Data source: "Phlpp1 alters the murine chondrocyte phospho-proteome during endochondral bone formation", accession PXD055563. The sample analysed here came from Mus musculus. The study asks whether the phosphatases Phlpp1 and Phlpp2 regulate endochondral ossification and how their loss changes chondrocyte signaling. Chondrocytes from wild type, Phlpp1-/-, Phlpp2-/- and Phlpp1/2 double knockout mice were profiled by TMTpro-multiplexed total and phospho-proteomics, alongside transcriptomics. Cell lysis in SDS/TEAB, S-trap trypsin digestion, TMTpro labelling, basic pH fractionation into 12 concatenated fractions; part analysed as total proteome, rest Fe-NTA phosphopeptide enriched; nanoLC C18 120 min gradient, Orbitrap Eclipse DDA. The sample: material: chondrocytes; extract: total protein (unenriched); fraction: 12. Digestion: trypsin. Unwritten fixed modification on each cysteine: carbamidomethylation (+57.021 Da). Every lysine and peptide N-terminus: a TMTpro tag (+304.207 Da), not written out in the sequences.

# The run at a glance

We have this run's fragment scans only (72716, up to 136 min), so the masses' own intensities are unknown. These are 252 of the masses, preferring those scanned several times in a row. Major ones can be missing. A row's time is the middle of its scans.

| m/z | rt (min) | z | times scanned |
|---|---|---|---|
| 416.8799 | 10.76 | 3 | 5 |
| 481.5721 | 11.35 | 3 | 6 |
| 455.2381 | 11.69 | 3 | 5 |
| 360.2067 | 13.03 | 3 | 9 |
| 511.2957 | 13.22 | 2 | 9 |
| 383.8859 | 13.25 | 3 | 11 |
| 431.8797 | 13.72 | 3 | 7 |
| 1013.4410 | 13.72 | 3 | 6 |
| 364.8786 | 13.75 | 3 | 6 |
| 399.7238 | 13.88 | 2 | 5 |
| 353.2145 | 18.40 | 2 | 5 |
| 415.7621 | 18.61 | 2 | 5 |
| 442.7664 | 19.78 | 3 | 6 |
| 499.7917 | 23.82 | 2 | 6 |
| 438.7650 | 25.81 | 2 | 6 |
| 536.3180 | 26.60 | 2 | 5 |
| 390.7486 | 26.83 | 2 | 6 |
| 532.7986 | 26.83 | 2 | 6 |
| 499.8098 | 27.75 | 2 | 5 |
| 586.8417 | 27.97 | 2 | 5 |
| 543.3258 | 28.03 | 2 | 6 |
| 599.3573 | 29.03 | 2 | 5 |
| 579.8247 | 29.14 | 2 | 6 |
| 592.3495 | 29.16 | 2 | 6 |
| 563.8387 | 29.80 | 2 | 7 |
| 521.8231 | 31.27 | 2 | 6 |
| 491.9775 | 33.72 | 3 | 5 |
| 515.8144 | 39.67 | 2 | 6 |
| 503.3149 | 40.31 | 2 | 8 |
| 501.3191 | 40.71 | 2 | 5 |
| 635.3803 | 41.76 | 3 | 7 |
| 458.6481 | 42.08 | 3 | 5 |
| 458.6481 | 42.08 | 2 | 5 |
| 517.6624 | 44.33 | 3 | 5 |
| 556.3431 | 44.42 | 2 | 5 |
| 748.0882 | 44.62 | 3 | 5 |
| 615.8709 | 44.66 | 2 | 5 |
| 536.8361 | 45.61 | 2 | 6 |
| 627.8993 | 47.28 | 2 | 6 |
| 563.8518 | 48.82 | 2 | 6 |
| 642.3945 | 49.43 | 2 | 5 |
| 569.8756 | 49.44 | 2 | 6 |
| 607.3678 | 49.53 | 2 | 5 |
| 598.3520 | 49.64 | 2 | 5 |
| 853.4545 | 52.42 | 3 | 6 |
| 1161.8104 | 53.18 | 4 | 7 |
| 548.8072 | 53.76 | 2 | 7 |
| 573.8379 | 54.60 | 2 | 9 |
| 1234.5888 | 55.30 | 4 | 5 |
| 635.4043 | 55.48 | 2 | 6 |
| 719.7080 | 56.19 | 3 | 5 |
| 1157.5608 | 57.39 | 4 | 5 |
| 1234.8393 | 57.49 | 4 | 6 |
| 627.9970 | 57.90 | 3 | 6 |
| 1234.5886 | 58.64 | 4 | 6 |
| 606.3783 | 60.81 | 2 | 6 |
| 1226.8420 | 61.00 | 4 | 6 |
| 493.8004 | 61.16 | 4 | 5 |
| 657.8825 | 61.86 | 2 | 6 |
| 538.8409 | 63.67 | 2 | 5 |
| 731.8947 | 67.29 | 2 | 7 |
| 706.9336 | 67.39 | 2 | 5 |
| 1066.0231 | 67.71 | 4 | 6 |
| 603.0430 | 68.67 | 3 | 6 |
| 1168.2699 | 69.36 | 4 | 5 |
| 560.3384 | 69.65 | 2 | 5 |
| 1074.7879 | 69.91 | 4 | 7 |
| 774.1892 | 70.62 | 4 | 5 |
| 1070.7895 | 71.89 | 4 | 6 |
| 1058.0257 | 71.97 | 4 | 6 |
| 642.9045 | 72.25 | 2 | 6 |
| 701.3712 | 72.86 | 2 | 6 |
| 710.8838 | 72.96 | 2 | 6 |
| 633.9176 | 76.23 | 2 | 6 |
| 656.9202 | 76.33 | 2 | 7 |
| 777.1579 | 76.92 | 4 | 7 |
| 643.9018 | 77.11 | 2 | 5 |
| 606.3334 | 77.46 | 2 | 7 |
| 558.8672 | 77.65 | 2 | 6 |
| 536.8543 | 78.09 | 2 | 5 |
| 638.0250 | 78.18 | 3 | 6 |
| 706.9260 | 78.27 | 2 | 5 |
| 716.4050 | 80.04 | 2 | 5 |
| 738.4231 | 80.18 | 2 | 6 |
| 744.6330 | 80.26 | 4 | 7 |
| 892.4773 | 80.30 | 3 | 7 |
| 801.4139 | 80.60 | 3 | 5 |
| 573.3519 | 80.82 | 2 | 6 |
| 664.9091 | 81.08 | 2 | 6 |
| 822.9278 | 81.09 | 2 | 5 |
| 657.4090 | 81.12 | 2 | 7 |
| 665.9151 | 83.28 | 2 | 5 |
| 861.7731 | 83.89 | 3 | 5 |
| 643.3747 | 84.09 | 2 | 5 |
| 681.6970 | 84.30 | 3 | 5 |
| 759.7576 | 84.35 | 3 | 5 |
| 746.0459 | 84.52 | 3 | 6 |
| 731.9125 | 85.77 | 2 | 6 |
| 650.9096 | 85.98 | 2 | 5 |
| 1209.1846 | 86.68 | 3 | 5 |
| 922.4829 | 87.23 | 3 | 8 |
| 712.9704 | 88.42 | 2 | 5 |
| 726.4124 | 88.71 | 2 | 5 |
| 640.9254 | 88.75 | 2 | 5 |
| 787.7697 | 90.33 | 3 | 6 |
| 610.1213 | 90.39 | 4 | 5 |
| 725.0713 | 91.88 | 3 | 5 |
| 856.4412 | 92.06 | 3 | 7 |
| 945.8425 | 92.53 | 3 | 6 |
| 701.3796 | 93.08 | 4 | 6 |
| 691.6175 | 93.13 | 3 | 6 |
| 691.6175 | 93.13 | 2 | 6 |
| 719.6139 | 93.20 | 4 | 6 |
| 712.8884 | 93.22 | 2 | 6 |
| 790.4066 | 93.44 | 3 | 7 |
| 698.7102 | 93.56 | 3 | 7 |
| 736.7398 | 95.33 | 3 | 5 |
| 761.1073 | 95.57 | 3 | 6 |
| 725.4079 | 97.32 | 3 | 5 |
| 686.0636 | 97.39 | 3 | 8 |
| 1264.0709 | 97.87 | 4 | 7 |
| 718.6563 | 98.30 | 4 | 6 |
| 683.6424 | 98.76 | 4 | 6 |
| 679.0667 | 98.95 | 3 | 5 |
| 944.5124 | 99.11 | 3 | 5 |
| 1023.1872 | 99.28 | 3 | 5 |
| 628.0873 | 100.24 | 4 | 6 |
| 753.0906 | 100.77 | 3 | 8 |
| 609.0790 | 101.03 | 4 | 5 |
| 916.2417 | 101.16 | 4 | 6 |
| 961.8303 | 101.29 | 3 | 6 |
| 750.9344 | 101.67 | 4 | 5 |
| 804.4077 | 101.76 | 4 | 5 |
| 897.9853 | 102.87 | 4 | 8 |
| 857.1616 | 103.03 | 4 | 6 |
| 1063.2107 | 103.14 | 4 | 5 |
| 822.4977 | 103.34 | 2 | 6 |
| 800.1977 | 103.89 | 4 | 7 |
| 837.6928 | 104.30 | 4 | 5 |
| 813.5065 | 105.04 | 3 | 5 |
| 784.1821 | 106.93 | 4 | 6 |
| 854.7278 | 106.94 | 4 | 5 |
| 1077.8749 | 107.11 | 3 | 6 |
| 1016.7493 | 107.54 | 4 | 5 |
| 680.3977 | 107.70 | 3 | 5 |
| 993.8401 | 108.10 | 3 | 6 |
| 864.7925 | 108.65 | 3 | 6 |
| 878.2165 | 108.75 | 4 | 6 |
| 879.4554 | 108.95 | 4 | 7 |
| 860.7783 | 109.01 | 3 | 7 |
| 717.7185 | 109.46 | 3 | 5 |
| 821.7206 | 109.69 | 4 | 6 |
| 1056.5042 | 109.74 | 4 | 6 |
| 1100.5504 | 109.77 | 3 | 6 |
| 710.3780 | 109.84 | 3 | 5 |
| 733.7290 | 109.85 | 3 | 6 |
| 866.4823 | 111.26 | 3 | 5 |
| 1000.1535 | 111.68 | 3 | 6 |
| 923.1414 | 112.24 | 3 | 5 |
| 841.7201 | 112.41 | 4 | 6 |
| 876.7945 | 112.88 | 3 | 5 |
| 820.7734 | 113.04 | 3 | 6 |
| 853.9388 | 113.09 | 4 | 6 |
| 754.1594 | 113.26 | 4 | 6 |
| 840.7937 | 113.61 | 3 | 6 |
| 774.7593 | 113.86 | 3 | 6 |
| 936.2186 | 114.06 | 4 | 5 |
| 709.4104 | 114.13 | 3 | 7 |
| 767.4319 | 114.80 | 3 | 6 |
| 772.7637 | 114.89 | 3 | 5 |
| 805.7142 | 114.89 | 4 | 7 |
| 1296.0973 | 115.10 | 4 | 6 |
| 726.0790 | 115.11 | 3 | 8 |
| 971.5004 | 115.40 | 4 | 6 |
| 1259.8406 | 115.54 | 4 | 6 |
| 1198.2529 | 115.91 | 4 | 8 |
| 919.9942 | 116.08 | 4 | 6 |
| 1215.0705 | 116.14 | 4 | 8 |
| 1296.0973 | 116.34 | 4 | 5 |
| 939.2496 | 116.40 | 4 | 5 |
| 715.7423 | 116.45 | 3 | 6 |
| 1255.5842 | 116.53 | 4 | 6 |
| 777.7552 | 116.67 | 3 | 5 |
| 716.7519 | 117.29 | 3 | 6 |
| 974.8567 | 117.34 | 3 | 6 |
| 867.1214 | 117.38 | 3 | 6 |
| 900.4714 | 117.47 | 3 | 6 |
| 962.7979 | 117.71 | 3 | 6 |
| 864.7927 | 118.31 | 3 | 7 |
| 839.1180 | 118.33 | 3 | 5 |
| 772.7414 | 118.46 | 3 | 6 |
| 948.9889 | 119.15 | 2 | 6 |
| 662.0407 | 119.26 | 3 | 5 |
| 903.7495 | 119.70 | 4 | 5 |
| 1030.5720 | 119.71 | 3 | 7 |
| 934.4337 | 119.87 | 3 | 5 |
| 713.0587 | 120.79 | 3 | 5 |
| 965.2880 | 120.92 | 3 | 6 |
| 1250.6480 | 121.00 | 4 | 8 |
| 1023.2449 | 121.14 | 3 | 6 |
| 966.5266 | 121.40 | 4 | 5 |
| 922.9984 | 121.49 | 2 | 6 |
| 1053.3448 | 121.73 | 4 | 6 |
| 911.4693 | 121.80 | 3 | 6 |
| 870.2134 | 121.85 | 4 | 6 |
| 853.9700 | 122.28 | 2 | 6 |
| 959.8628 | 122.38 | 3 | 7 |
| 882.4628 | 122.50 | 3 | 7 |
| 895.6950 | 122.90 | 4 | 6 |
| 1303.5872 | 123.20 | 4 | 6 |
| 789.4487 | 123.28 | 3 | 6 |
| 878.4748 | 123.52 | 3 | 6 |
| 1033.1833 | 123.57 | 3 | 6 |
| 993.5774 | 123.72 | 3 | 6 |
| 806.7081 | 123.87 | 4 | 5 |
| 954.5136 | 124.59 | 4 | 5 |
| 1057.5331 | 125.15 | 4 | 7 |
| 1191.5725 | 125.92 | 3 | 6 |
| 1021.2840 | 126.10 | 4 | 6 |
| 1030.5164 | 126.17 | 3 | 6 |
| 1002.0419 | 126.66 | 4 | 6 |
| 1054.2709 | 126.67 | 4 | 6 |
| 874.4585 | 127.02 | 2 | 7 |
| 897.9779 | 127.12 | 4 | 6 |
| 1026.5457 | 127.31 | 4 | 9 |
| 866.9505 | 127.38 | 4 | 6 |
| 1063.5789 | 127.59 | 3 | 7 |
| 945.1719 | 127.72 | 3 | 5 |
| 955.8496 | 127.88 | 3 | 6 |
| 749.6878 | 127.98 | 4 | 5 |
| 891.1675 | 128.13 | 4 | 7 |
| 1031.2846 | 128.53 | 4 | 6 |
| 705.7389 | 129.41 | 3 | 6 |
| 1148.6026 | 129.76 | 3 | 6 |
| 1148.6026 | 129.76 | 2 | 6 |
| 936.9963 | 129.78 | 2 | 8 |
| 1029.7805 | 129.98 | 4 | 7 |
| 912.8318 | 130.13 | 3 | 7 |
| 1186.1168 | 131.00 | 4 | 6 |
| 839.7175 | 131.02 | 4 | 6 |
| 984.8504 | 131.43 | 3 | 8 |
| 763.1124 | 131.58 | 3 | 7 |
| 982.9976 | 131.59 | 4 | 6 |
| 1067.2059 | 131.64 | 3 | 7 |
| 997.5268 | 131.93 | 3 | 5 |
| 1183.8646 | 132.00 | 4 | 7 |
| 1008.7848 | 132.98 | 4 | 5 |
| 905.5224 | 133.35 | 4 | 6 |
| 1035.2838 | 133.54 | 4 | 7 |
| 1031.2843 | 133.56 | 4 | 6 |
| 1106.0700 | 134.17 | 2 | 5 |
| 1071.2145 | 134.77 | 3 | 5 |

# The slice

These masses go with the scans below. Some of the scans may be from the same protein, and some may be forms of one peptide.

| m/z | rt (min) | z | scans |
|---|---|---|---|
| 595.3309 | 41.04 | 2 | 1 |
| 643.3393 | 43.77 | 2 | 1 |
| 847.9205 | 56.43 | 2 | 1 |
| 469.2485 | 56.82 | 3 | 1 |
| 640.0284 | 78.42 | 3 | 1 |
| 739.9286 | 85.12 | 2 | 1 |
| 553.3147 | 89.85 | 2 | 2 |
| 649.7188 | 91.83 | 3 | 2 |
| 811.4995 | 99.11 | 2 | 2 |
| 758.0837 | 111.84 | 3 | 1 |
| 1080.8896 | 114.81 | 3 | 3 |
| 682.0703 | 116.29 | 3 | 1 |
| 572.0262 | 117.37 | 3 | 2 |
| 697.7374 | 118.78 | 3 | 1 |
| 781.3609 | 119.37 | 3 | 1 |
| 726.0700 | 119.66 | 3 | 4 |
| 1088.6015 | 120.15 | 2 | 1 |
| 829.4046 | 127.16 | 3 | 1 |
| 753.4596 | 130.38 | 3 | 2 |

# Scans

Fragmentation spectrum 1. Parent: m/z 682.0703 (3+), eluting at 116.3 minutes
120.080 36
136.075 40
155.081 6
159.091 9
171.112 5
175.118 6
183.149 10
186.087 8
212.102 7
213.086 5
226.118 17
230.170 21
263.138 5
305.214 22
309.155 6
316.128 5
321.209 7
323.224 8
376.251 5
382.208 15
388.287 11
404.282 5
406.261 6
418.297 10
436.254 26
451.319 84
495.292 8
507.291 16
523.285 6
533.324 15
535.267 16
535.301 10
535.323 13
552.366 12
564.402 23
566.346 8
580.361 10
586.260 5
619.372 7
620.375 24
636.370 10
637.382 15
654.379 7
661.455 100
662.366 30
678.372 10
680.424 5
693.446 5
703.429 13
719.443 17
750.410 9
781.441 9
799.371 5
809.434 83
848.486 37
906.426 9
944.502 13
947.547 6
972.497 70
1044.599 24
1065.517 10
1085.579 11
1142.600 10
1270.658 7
Match: LDEFYIGQIPLK 99%
Source protein: Histone-lysine N-methyltransferase SETD1A (Setd1a, E9PYH6)
Marked peaks:
451.319 y1
564.402 y2
661.455 y3
418.297 b1
533.324 b2
662.366 b3
809.434 b4
972.497 b5
1085.579 b6
1142.600 b7
1270.658 b8
781.441 a4
944.502 a5
171.112 internal-IG
186.087 internal-GQ
120.080 imm(F)
136.075 imm(Y)
305.214 whole tag

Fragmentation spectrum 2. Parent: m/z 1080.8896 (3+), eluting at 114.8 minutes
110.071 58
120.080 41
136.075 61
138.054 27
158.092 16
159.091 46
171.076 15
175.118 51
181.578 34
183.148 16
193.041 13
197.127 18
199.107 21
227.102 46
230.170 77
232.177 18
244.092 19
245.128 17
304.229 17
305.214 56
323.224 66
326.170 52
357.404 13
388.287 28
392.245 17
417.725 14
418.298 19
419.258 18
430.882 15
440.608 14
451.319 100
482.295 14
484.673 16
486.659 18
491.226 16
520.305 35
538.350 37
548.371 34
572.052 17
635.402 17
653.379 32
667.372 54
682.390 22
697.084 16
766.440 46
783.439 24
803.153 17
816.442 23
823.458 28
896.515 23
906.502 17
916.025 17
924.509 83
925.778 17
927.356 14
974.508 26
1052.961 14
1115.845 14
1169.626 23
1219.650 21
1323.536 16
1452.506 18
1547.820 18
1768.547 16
Match: NTFVGTPFWM[Oxidation]APEVIQQSAYDSK 99%
Source protein: Serine/threonine-protein kinase 26 (Stk26, Q99JT2)
Marked peaks:
451.319 y1
538.350 y2
653.379 y3
816.442 y4
974.508 y6
419.258 b1
520.305 b2
667.372 b3
766.440 b4
823.458 b5
924.509 b6
906.502 b6-H2O
896.515 a6
326.170 internal-PEV
120.080 imm(F)
136.075 imm(Y)
159.091 imm(W)
305.214 whole tag

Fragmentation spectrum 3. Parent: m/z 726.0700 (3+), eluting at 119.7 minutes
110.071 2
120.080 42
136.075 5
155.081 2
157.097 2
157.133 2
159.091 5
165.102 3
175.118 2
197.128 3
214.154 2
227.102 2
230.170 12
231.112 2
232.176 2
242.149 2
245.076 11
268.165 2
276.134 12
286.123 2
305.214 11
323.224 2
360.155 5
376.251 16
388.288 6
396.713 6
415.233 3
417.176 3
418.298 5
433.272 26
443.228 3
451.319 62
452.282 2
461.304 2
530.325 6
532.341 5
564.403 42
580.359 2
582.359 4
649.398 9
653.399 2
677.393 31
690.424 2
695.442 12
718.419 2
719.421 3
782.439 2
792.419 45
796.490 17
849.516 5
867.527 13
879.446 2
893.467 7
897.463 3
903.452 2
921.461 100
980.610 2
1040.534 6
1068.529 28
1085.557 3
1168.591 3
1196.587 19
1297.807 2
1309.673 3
Match: AGPFDEFQIATMLK 99%
Source protein: Serine/threonine-protein kinase 26 (Stk26, Q99JT2)
Marked peaks:
451.319 y1
564.403 y2
695.442 y3
796.490 y4
867.527 y5
980.610 y6
376.251 b1
433.272 b2
530.325 b3
677.393 b4
792.419 b5
921.461 b6
1068.529 b7
1196.587 b8
1309.673 b9
849.516 y5-H2O
903.452 b6-H2O
649.398 a4
893.467 a6
1040.534 a7
1168.591 a8
155.081 internal-GP
214.154 internal-QI-CO
242.149 internal-QI
245.076 internal-DE
276.134 internal-FQ
360.155 internal-PFD
417.176 internal-GPFD
120.080 imm(F)
305.214 whole tag

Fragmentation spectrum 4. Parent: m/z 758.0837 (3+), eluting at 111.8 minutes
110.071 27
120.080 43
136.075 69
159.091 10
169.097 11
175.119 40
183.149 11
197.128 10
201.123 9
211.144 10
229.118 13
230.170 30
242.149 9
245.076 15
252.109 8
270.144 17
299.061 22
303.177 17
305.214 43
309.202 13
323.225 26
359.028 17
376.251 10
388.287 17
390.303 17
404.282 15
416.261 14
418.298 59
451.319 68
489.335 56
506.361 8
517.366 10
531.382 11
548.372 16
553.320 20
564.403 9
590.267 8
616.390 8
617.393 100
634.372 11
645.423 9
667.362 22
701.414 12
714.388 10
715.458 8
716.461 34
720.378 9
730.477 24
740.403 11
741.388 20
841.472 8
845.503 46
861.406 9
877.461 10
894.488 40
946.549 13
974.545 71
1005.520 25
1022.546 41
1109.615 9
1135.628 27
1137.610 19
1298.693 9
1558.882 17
Match: LAQLDEYLQNLNHIQR 99%
Source protein: Cytoplasmic dynein 2 heavy chain 1 (Dync2h1, Q45VK7)
Marked peaks:
175.119 y1
303.177 y2
416.261 y3
553.320 y4
667.362 y5
894.488 y7
1022.546 y8
1135.628 y9
1298.693 y10
418.298 b1
489.335 b2
617.393 b3
730.477 b4
845.503 b5
974.545 b6
1137.610 b7
877.461 y7-NH3
1005.520 y8-NH3
390.303 a1
946.549 a6
1109.615 a7
201.123 internal-LD-CO
229.118 internal-LD
242.149 internal-QL
245.076 internal-DE
252.109 internal-NH
110.071 imm(H)
136.075 imm(Y)
305.214 whole tag

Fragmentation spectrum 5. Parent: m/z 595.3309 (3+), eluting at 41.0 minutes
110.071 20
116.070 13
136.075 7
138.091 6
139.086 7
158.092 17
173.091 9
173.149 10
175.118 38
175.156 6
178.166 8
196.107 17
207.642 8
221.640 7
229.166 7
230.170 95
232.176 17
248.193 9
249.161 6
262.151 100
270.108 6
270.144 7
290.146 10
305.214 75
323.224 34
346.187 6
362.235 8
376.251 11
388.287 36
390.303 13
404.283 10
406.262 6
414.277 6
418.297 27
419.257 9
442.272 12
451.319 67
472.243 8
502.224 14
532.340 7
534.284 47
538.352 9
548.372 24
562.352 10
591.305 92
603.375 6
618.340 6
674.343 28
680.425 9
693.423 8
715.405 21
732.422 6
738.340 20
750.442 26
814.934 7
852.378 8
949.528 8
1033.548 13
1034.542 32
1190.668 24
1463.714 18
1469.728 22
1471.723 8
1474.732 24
Match: LNAENEKDSR 70%
Source protein: Autophagy-related protein 16-1 (Atg16l1, Q8C0J2), if the peptide is right
Marked peaks:
175.118 y1
262.151 y2
591.305 y7^2
418.297 b1
532.340 b2
603.375 b3
732.422 b4
158.092 y1-NH3
1034.542 y6-H2O
390.303 a1
305.214 whole tag

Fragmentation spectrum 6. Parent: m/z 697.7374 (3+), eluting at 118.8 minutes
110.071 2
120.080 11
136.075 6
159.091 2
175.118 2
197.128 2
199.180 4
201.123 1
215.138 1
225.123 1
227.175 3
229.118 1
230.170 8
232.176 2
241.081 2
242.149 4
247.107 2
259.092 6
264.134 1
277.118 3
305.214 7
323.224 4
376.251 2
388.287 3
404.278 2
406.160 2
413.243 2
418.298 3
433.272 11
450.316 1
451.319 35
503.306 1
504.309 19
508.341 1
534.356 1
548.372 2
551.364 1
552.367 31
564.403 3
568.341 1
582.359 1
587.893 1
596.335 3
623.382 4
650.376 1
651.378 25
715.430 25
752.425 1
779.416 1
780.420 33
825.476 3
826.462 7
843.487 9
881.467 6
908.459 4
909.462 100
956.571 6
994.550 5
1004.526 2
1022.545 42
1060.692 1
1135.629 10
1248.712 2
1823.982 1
Match: QAFEEIILQYTK 99%
Source protein: Autophagy-related protein 16-1 (Atg16l1, Q8C0J2)
Marked peaks:
451.319 y1
552.367 y2
715.430 y3
843.487 y4
956.571 y5
433.272 b1
504.309 b2
651.378 b3
780.420 b4
909.462 b5
1022.545 b6
1135.629 b7
1248.712 b8
534.356 y2-H2O
825.476 y4-H2O
826.462 y4-NH3
413.243 y4-H2O^2
1004.526 b6-H2O
623.382 a3
752.425 a4
881.467 a5
994.550 a6
199.180 internal-II-CO
227.175 internal-II
241.081 internal-EE-H2O
242.149 internal-LQ
259.092 internal-EE
277.118 internal-FE
406.160 internal-FEE
120.080 imm(F)
136.075 imm(Y)
305.214 whole tag

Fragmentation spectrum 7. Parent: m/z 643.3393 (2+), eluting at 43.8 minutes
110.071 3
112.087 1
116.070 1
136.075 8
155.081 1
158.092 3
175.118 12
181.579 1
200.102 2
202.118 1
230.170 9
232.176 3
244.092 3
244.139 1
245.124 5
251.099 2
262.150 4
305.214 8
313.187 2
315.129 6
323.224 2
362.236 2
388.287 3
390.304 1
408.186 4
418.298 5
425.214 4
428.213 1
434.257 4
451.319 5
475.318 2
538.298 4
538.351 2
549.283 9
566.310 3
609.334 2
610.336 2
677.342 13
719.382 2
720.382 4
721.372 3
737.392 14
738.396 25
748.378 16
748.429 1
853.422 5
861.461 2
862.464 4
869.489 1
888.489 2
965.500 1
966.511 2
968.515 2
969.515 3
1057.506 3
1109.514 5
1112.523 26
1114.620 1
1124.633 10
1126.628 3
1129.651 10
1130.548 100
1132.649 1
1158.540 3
Match: EDQALYSR 99%
Source protein: 5-hydroxymethyl-dUMP N-hydrolase (Dnph1, Q80VJ3)
Marked peaks:
175.118 y1
262.150 y2
425.214 y3
538.298 y4
609.334 y5
737.392 y6
434.257 b1
549.283 b2
677.342 b3
748.378 b4
861.461 b5
158.092 y1-NH3
244.139 y2-H2O
245.124 y2-NH3
408.186 y3-NH3
719.382 y6-H2O
720.382 a4
313.187 internal-QAL
315.129 internal-DQA
428.213 internal-DQAL
112.087 imm(R-NH3)
136.075 imm(Y)
305.214 whole tag

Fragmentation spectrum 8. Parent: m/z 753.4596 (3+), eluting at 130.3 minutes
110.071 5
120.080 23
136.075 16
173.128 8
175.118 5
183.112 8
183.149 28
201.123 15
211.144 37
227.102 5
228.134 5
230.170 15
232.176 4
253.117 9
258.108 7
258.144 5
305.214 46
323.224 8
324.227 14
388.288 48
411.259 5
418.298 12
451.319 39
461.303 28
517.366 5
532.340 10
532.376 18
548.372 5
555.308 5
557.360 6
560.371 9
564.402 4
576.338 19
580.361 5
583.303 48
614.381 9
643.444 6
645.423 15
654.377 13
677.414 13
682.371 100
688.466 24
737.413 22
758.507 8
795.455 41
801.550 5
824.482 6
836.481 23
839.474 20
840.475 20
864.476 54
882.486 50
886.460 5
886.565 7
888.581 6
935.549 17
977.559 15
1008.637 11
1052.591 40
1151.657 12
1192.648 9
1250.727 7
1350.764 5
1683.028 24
Match: DYVISLGVVKPLLSF 99%
Source protein: Importin subunit alpha-4 (Kpna3, O35344) (or a close relative)
Marked peaks:
253.117 y2
576.338 y5
1008.637 y6
583.303 b2
682.371 b3
795.455 b4
882.486 b5
1052.591 b7
1151.657 b8
1250.727 b9
1683.028 b10
864.476 b5-H2O
977.559 b6-H2O
555.308 a2
654.377 a3
173.128 internal-IS-CO
183.112 internal-IS-H2O
183.149 internal-PL-CO
201.123 internal-IS
211.144 internal-PL
258.144 internal-SLG
324.227 internal-PLL
411.259 internal-PLLS
532.376 internal-VK
643.444 internal-KPL
688.466 internal-GVVK
120.080 imm(F)
136.075 imm(Y)
305.214 whole tag

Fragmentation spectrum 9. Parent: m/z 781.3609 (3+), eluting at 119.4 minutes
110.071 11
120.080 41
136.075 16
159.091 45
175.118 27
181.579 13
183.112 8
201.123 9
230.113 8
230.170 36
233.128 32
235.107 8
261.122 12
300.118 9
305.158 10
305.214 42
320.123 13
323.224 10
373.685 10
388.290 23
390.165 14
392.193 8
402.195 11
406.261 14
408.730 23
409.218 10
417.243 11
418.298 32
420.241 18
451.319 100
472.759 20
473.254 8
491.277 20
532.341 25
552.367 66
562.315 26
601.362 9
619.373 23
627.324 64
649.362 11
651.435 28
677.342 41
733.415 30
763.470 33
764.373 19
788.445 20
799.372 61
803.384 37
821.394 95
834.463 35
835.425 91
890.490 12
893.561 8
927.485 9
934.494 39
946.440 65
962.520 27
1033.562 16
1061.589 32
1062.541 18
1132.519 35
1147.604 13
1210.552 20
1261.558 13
Match: DAADSGPYEWFGDFASFR 99%
Source protein: EEF1A lysine methyltransferase 4 (Eef1akmt4, P0DPE0) (or a close relative)
Marked peaks:
175.118 y1
409.218 y3
627.324 y5
799.372 y7
946.440 y8
1132.519 y9
1261.558 y10
420.241 b1
491.277 b2
562.315 b3
677.342 b4
764.373 b5
821.394 b6
1210.552 b9
305.158 y2-NH3
392.193 y3-NH3
803.384 b6-H2O
320.123 internal-FGD
390.165 internal-PYE
120.080 imm(F)
136.075 imm(Y)
159.091 imm(W)
305.214 whole tag

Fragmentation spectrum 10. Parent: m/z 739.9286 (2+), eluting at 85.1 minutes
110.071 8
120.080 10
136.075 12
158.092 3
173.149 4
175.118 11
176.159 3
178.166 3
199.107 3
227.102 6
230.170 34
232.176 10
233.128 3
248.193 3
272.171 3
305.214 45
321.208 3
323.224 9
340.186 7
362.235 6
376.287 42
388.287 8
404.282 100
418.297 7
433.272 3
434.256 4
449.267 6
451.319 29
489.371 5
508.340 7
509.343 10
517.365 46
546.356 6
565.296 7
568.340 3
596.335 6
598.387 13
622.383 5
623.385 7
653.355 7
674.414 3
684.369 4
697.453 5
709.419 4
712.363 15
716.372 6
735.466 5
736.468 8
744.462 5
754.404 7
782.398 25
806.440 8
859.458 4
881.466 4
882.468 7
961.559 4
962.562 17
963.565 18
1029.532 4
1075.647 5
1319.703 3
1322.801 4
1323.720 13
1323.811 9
Match: GSFGEVFK 99%
Source protein: Serine/threonine-protein kinase 26 (Stk26, Q99JT2) (or a close relative)
Marked peaks:
451.319 y1
598.387 y2
697.453 y3
362.235 b1
449.267 b2
596.335 b3
653.355 b4
782.398 b5
881.466 b6
568.340 a3
754.404 a5
120.080 imm(F)
305.214 whole tag

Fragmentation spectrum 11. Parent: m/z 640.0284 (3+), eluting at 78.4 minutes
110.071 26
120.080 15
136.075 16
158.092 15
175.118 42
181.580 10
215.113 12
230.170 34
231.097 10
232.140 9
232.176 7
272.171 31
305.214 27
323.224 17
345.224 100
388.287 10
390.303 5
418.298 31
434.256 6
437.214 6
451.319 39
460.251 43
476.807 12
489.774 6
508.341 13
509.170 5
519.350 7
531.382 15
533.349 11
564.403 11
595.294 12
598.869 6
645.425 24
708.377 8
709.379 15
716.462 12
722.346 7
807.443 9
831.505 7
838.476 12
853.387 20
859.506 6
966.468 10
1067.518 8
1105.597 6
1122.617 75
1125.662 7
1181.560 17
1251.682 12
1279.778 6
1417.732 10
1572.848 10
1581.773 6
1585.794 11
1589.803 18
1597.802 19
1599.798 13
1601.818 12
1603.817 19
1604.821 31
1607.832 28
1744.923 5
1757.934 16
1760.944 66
Match: KNTIMFDDIGR 99%
Source protein: Ubiquitin-like domain-containing CTD phosphatase 1 (Ublcp1, Q8BGR9)
Marked peaks:
175.118 y1
232.140 y2
345.224 y3
460.251 y4
722.346 y6
853.387 y7
966.468 y8
1067.518 y9
1181.560 y10
476.807 b3^2
533.349 b4^2
598.869 b5^2
158.092 y1-NH3
215.113 y2-NH3
509.170 internal-MFDD
120.080 imm(F)
305.214 whole tag
Another precursor seems to contribute: LINANM[Oxidation]MVLGHEPR (3+, m/z 639.01): y2 272.171, b2 531.382, y5 595.294, b3 645.425, y6 708.377, b4 716.462, y7 807.443

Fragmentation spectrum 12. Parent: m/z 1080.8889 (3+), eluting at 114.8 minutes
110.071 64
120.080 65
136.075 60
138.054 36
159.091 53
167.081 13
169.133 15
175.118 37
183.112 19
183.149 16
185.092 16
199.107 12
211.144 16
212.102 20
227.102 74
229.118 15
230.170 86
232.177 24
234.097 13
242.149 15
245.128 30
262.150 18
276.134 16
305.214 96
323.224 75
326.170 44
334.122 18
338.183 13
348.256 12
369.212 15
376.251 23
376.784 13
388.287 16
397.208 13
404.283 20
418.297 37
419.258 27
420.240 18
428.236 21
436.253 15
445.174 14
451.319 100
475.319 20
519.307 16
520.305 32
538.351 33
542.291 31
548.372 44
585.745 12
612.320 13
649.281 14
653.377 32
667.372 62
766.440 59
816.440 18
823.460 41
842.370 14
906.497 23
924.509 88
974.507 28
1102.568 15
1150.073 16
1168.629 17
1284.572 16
Same precursor as scan 2 and at about the same time. The peaks in common include scan 2's b4, b5, b6, y1, y2, y3, y4 and y6.
Match: NTFVGTPFWM[Oxidation]APEVIQQSAYDSK 99%
Source protein: Serine/threonine-protein kinase 26 (Stk26, Q99JT2)
Marked peaks:
451.319 y1
538.351 y2
653.377 y3
816.440 y4
974.507 y6
1102.568 y7
419.258 b1
520.305 b2
667.372 b3
766.440 b4
823.460 b5
924.509 b6
1168.629 b8
1150.073 y17-H2O^2
906.497 b6-H2O
326.170 internal-PEV
397.208 internal-APEV
445.174 internal-M[Oxidation]APE
649.281 internal-PFWM[Oxidation]A
120.080 imm(F)
136.075 imm(Y)
159.091 imm(W)
305.214 whole tag

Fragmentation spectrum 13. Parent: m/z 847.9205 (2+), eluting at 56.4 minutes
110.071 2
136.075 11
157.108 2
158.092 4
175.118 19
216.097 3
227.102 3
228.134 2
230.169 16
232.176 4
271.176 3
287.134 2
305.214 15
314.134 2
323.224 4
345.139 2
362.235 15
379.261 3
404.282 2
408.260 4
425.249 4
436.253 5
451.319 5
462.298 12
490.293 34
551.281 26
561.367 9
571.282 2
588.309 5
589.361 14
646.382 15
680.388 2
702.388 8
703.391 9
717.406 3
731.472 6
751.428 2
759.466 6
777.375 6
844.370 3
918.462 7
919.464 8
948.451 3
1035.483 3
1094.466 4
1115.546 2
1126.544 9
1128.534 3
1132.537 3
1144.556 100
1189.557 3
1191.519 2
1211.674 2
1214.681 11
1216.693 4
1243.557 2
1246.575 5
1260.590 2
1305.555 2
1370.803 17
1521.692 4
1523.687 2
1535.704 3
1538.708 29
Match: MDPESEGASQALR 90%
Source protein: Pre-B-cell leukemia transcription factor-interacting protein 1 (Pbxip1, Q3TVI8)
Marked peaks:
175.118 y1
702.388 y7
918.462 y9
1144.556 y11
436.253 b1
551.281 b2
777.375 b4
157.108 y1-H2O
158.092 y1-NH3
271.176 y2-NH3
1126.544 y11-H2O
408.260 a1
216.097 internal-GAS
287.134 internal-ASQ
314.134 internal-PES
345.139 internal-SEGA
305.214 whole tag

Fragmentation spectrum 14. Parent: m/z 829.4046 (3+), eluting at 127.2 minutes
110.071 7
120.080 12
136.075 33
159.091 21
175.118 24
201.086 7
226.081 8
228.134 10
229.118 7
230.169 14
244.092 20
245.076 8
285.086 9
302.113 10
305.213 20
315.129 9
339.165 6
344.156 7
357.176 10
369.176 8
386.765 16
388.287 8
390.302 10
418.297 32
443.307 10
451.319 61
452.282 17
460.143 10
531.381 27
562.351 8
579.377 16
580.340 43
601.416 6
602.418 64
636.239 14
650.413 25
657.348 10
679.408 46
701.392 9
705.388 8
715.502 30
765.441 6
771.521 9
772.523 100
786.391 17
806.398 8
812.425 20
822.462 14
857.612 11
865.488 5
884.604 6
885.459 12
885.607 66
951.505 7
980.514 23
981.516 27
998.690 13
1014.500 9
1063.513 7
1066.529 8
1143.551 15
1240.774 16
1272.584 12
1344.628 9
Match: FQVWDYAEEEVETMLHR 99%
Source protein: 5-hydroxymethyl-dUMP N-hydrolase (Dnph1, Q80VJ3)
Marked peaks:
175.118 y1
657.348 y5
786.391 y6
885.459 y7
1014.500 y8
1143.551 y9
1272.584 y10
452.282 b1
580.340 b2
679.408 b3
865.488 b4
980.514 b5
110.071 imm(H)
120.080 imm(F)
136.075 imm(Y)
159.091 imm(W)
305.213 whole tag
981.516 b5 iso1

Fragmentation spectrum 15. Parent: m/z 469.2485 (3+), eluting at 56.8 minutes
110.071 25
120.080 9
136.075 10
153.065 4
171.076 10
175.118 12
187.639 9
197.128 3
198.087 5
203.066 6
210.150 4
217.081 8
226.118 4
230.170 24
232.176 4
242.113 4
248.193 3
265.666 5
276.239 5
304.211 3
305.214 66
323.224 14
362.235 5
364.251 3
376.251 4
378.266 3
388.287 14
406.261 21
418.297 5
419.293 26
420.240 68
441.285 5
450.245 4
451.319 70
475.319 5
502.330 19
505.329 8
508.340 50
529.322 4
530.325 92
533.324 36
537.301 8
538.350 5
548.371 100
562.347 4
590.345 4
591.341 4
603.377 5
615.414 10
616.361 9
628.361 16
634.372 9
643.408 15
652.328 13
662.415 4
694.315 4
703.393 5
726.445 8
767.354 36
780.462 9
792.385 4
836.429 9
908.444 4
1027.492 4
Match: TMDDMGK 99%
Source protein: Amine oxidase [flavin-containing] A (Maoa, Q64133)
Marked peaks:
451.319 y1
508.340 y2
406.261 b1
537.301 b2
652.328 b3
767.354 b4
378.266 a1
305.214 whole tag

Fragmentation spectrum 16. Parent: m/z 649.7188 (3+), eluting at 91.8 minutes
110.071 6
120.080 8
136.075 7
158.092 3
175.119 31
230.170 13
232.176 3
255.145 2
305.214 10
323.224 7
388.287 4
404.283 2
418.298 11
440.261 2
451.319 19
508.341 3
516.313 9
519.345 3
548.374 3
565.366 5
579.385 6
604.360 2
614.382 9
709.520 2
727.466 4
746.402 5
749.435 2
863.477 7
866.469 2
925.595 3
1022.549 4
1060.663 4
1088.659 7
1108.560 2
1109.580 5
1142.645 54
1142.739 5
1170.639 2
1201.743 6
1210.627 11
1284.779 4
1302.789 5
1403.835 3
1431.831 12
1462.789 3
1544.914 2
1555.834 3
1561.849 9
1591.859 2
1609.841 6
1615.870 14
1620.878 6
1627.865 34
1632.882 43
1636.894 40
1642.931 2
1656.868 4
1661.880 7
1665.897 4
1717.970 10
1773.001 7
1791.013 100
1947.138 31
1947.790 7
Match: KTSYLTELIDR 99%
Source protein: Serine/threonine-protein kinase 26 (Stk26, Q99JT2) (or a close relative)
Marked peaks:
175.119 y1
516.313 y4
746.402 y6
1022.549 y8
1109.580 y9
1210.627 y10
925.595 b3
1088.659 b4
1201.743 b5
1302.789 b6
1431.831 b7
1544.914 b8
158.092 y1-NH3
1284.779 b6-H2O
709.520 a1
1060.663 a4
1403.835 a7
1947.138 precursor
136.075 imm(Y)
305.214 whole tag

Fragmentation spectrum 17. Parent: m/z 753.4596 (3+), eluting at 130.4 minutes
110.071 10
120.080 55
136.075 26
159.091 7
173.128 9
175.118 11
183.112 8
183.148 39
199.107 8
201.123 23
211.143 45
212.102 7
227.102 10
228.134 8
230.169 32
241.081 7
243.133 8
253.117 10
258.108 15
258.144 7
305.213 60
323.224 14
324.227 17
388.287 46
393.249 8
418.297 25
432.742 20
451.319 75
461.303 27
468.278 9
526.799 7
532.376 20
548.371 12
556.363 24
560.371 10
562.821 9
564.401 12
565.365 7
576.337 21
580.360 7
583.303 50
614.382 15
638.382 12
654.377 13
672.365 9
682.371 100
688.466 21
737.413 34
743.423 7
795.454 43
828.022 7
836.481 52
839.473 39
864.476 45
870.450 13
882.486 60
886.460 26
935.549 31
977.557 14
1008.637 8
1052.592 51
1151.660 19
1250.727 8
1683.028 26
The same precursor as scan 8 and at about the same time. The peaks in common include that scan's b5, b7, b8, b9, b10, y2, y5 and y6.
Match: DYVISLGVVKPLLSF 99%
Source protein: Importin subunit alpha-4 (Kpna3, O35344) (or a close relative)
Marked peaks:
253.117 y2
576.337 y5
1008.637 y6
583.303 b2
682.371 b3
795.454 b4
882.486 b5
1052.592 b7
1151.660 b8
1250.727 b9
1683.028 b10
864.476 b5-H2O
977.557 b6-H2O
654.377 a3
258.144 internal-SLG
324.227 internal-PLL
688.466 internal-GVVK
120.080 imm(F)
136.075 imm(Y)
305.213 whole tag

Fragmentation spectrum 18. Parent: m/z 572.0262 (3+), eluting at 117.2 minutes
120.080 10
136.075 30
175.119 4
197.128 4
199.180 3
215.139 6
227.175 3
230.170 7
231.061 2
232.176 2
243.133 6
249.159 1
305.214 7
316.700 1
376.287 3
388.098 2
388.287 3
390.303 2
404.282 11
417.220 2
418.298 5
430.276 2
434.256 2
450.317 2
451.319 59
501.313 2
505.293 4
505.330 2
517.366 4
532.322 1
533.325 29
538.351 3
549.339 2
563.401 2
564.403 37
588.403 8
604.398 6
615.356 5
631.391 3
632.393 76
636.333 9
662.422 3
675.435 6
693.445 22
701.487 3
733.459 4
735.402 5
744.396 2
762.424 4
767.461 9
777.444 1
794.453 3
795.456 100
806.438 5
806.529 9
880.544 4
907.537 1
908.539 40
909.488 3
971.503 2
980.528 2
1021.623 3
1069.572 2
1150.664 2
Match: VEVYLLELK 99%
Source protein: Ubiquitin carboxyl-terminal hydrolase 4 (Usp4, P35123)
Marked peaks:
451.319 y1
564.403 y2
693.445 y3
806.529 y4
404.282 b1
533.325 b2
632.393 b3
795.456 b4
908.539 b5
1021.623 b6
1150.664 b7
675.435 y3-H2O
777.444 b4-H2O
376.287 a1
505.330 a2
604.398 a3
767.461 a4
880.544 a5
199.180 internal-LL-CO
215.139 internal-LE-CO
227.175 internal-LL
243.133 internal-LE
136.075 imm(Y)
305.214 whole tag
Another precursor seems to contribute: EAMVAFFNAAIAR (3+, m/z 572.31): y1 175.119, y4 430.276, y5 501.313, b2 505.293, y6 615.356, b3 636.333, b4 735.402, y7 762.424, b5 806.438, y8 909.488, y9 980.528

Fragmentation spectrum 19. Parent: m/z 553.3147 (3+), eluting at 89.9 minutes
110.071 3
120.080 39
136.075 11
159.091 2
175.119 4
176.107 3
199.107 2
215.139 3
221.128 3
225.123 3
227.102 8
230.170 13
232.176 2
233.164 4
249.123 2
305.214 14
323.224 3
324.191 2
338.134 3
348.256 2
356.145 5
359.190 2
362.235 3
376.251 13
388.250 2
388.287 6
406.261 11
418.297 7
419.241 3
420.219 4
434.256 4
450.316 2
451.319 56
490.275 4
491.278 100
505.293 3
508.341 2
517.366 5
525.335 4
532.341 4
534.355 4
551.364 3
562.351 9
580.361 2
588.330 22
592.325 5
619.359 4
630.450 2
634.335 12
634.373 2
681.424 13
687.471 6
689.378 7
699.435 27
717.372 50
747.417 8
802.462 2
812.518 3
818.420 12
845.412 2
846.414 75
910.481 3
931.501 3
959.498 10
Match: ADPEELFTK 99%
Source protein: Serine/threonine-protein kinase 26 (Stk26, Q99JT2) (or a close relative)
Marked peaks:
451.319 y1
699.435 y3
812.518 y4
376.251 b1
491.278 b2
588.330 b3
717.372 b4
846.414 b5
959.498 b6
534.355 y2-H2O
681.424 y3-H2O
348.256 a1
689.378 a4
818.420 a5
931.501 a6
199.107 internal-PE-CO
221.128 internal-FT-CO
227.102 internal-PE
249.123 internal-FT
338.134 internal-PEE-H2O
356.145 internal-PEE
120.080 imm(F)
305.214 whole tag

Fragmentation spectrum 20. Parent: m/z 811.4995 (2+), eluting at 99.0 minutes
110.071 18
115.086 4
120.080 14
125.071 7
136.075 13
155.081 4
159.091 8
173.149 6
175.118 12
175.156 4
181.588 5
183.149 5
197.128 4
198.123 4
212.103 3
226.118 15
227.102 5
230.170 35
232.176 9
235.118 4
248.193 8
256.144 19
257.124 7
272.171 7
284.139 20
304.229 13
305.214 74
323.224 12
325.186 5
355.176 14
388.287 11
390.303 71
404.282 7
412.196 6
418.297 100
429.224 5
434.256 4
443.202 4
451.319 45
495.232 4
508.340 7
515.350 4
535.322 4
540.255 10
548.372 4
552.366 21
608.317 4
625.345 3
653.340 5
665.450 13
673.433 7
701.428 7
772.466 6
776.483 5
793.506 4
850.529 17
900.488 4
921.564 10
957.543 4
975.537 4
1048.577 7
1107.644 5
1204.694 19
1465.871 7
Match: LPWAGQLTK 99%
Source protein: Pre-B-cell leukemia transcription factor-interacting protein 1 (Pbxip1, Q3TVI8)
Marked peaks:
451.319 y1
552.366 y2
665.450 y3
793.506 y4
850.529 y5
921.564 y6
1107.644 y7
1204.694 y8
418.297 b1
515.350 b2
701.428 b3
772.466 b4
957.543 b6
776.483 y4-NH3
390.303 a1
673.433 a3
256.144 internal-PW-CO
257.124 internal-AGQ
284.139 internal-PW
355.176 internal-PWA
412.196 internal-PWAG
443.202 internal-WAGQ
540.255 internal-PWAGQ
653.340 internal-PWAGQL
159.091 imm(W)
305.214 whole tag

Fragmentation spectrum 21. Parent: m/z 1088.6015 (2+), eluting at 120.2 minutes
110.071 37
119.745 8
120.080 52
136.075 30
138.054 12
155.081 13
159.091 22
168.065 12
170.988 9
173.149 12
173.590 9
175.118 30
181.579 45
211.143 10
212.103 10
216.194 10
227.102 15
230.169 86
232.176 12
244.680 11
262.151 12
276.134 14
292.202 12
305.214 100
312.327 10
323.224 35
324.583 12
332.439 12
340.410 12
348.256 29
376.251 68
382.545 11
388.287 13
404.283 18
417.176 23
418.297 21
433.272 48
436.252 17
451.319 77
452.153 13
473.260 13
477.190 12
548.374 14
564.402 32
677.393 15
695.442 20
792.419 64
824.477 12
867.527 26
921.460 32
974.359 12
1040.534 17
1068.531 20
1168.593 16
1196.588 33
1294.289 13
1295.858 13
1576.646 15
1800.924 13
The same neutral mass as scan 3, at another charge and at about the same time. Recurring here: that scan's b5, b6, b7, b8, y1, y2, y3 and y5.
Match: AGPFDEFQIATMLK 99%
Source protein: Serine/threonine-protein kinase 26 (Stk26, Q99JT2)
Marked peaks:
451.319 y1
564.402 y2
695.442 y3
867.527 y5
376.251 b1
433.272 b2
677.393 b4
792.419 b5
921.460 b6
1068.531 b7
1196.588 b8
348.256 a1
1040.534 a7
1168.593 a8
417.176 internal-GPFD
120.080 imm(F)
305.214 whole tag

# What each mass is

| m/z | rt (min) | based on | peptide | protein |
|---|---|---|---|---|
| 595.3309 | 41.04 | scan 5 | LNAENEKDSR (uncertain) | Atg16l1, if the peptide is right |
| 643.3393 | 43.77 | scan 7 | EDQALYSR | Dnph1 |
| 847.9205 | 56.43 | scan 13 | MDPESEGASQALR | Pbxip1 |
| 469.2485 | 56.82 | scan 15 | TMDDMGK | Maoa |
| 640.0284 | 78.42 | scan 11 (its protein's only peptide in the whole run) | KNTIMFDDIGR | Ublcp1 (rests on one peptide) |
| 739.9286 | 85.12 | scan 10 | GSFGEVFK | Stk26 (or a close relative) |
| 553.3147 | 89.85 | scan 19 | ADPEELFTK | Stk26 (or a close relative) |
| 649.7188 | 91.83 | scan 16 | KTSYLTELIDR | Stk26 (or a close relative) |
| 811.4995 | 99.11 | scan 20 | LPWAGQLTK | Pbxip1 |
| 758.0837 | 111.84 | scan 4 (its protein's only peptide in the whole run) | LAQLDEYLQNLNHIQR | Dync2h1 (rests on one peptide) |
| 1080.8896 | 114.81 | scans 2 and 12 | NTFVGTPFWM[Oxidation]APEVIQQSAYDSK | Stk26 |
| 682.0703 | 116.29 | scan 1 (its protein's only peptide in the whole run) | LDEFYIGQIPLK | Setd1a (rests on one peptide) |
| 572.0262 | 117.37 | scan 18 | VEVYLLELK | Usp4 |
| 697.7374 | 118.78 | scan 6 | QAFEEIILQYTK | Atg16l1 |
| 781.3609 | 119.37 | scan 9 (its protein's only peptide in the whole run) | DAADSGPYEWFGDFASFR | Eef1akmt4 (or a close relative) (rests on one peptide) |
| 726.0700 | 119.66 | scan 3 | AGPFDEFQIATMLK | Stk26 |
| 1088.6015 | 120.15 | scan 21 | AGPFDEFQIATMLK | Stk26 |
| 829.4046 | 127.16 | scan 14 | FQVWDYAEEEVETMLHR | Dnph1 |
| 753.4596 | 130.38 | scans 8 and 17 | DYVISLGVVKPLLSF | Kpna3 (or a close relative) |

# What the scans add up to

- Scans 2, 3, 10, 12, 16, 19 and 21: 5 peptides of Serine/threonine-protein kinase 26 (Stk26, Q99JT2). These scans cover residues 18-26, 33-40, 113-126, 177-199 and 280-290 of its 416 residues. 3 of the peptides could also come from a close relative.
- Scans 7 and 14: 2 peptides of 5-hydroxymethyl-dUMP N-hydrolase (Dnph1, Q80VJ3). These scans cover residues 23-30 and 129-145 of its 173 residues.
- Scans 13 and 20: 2 peptides of Pre-B-cell leukemia transcription factor-interacting protein 1 (Pbxip1, Q3TVI8). These scans cover residues 30-42 and 622-630 of its 727 residues.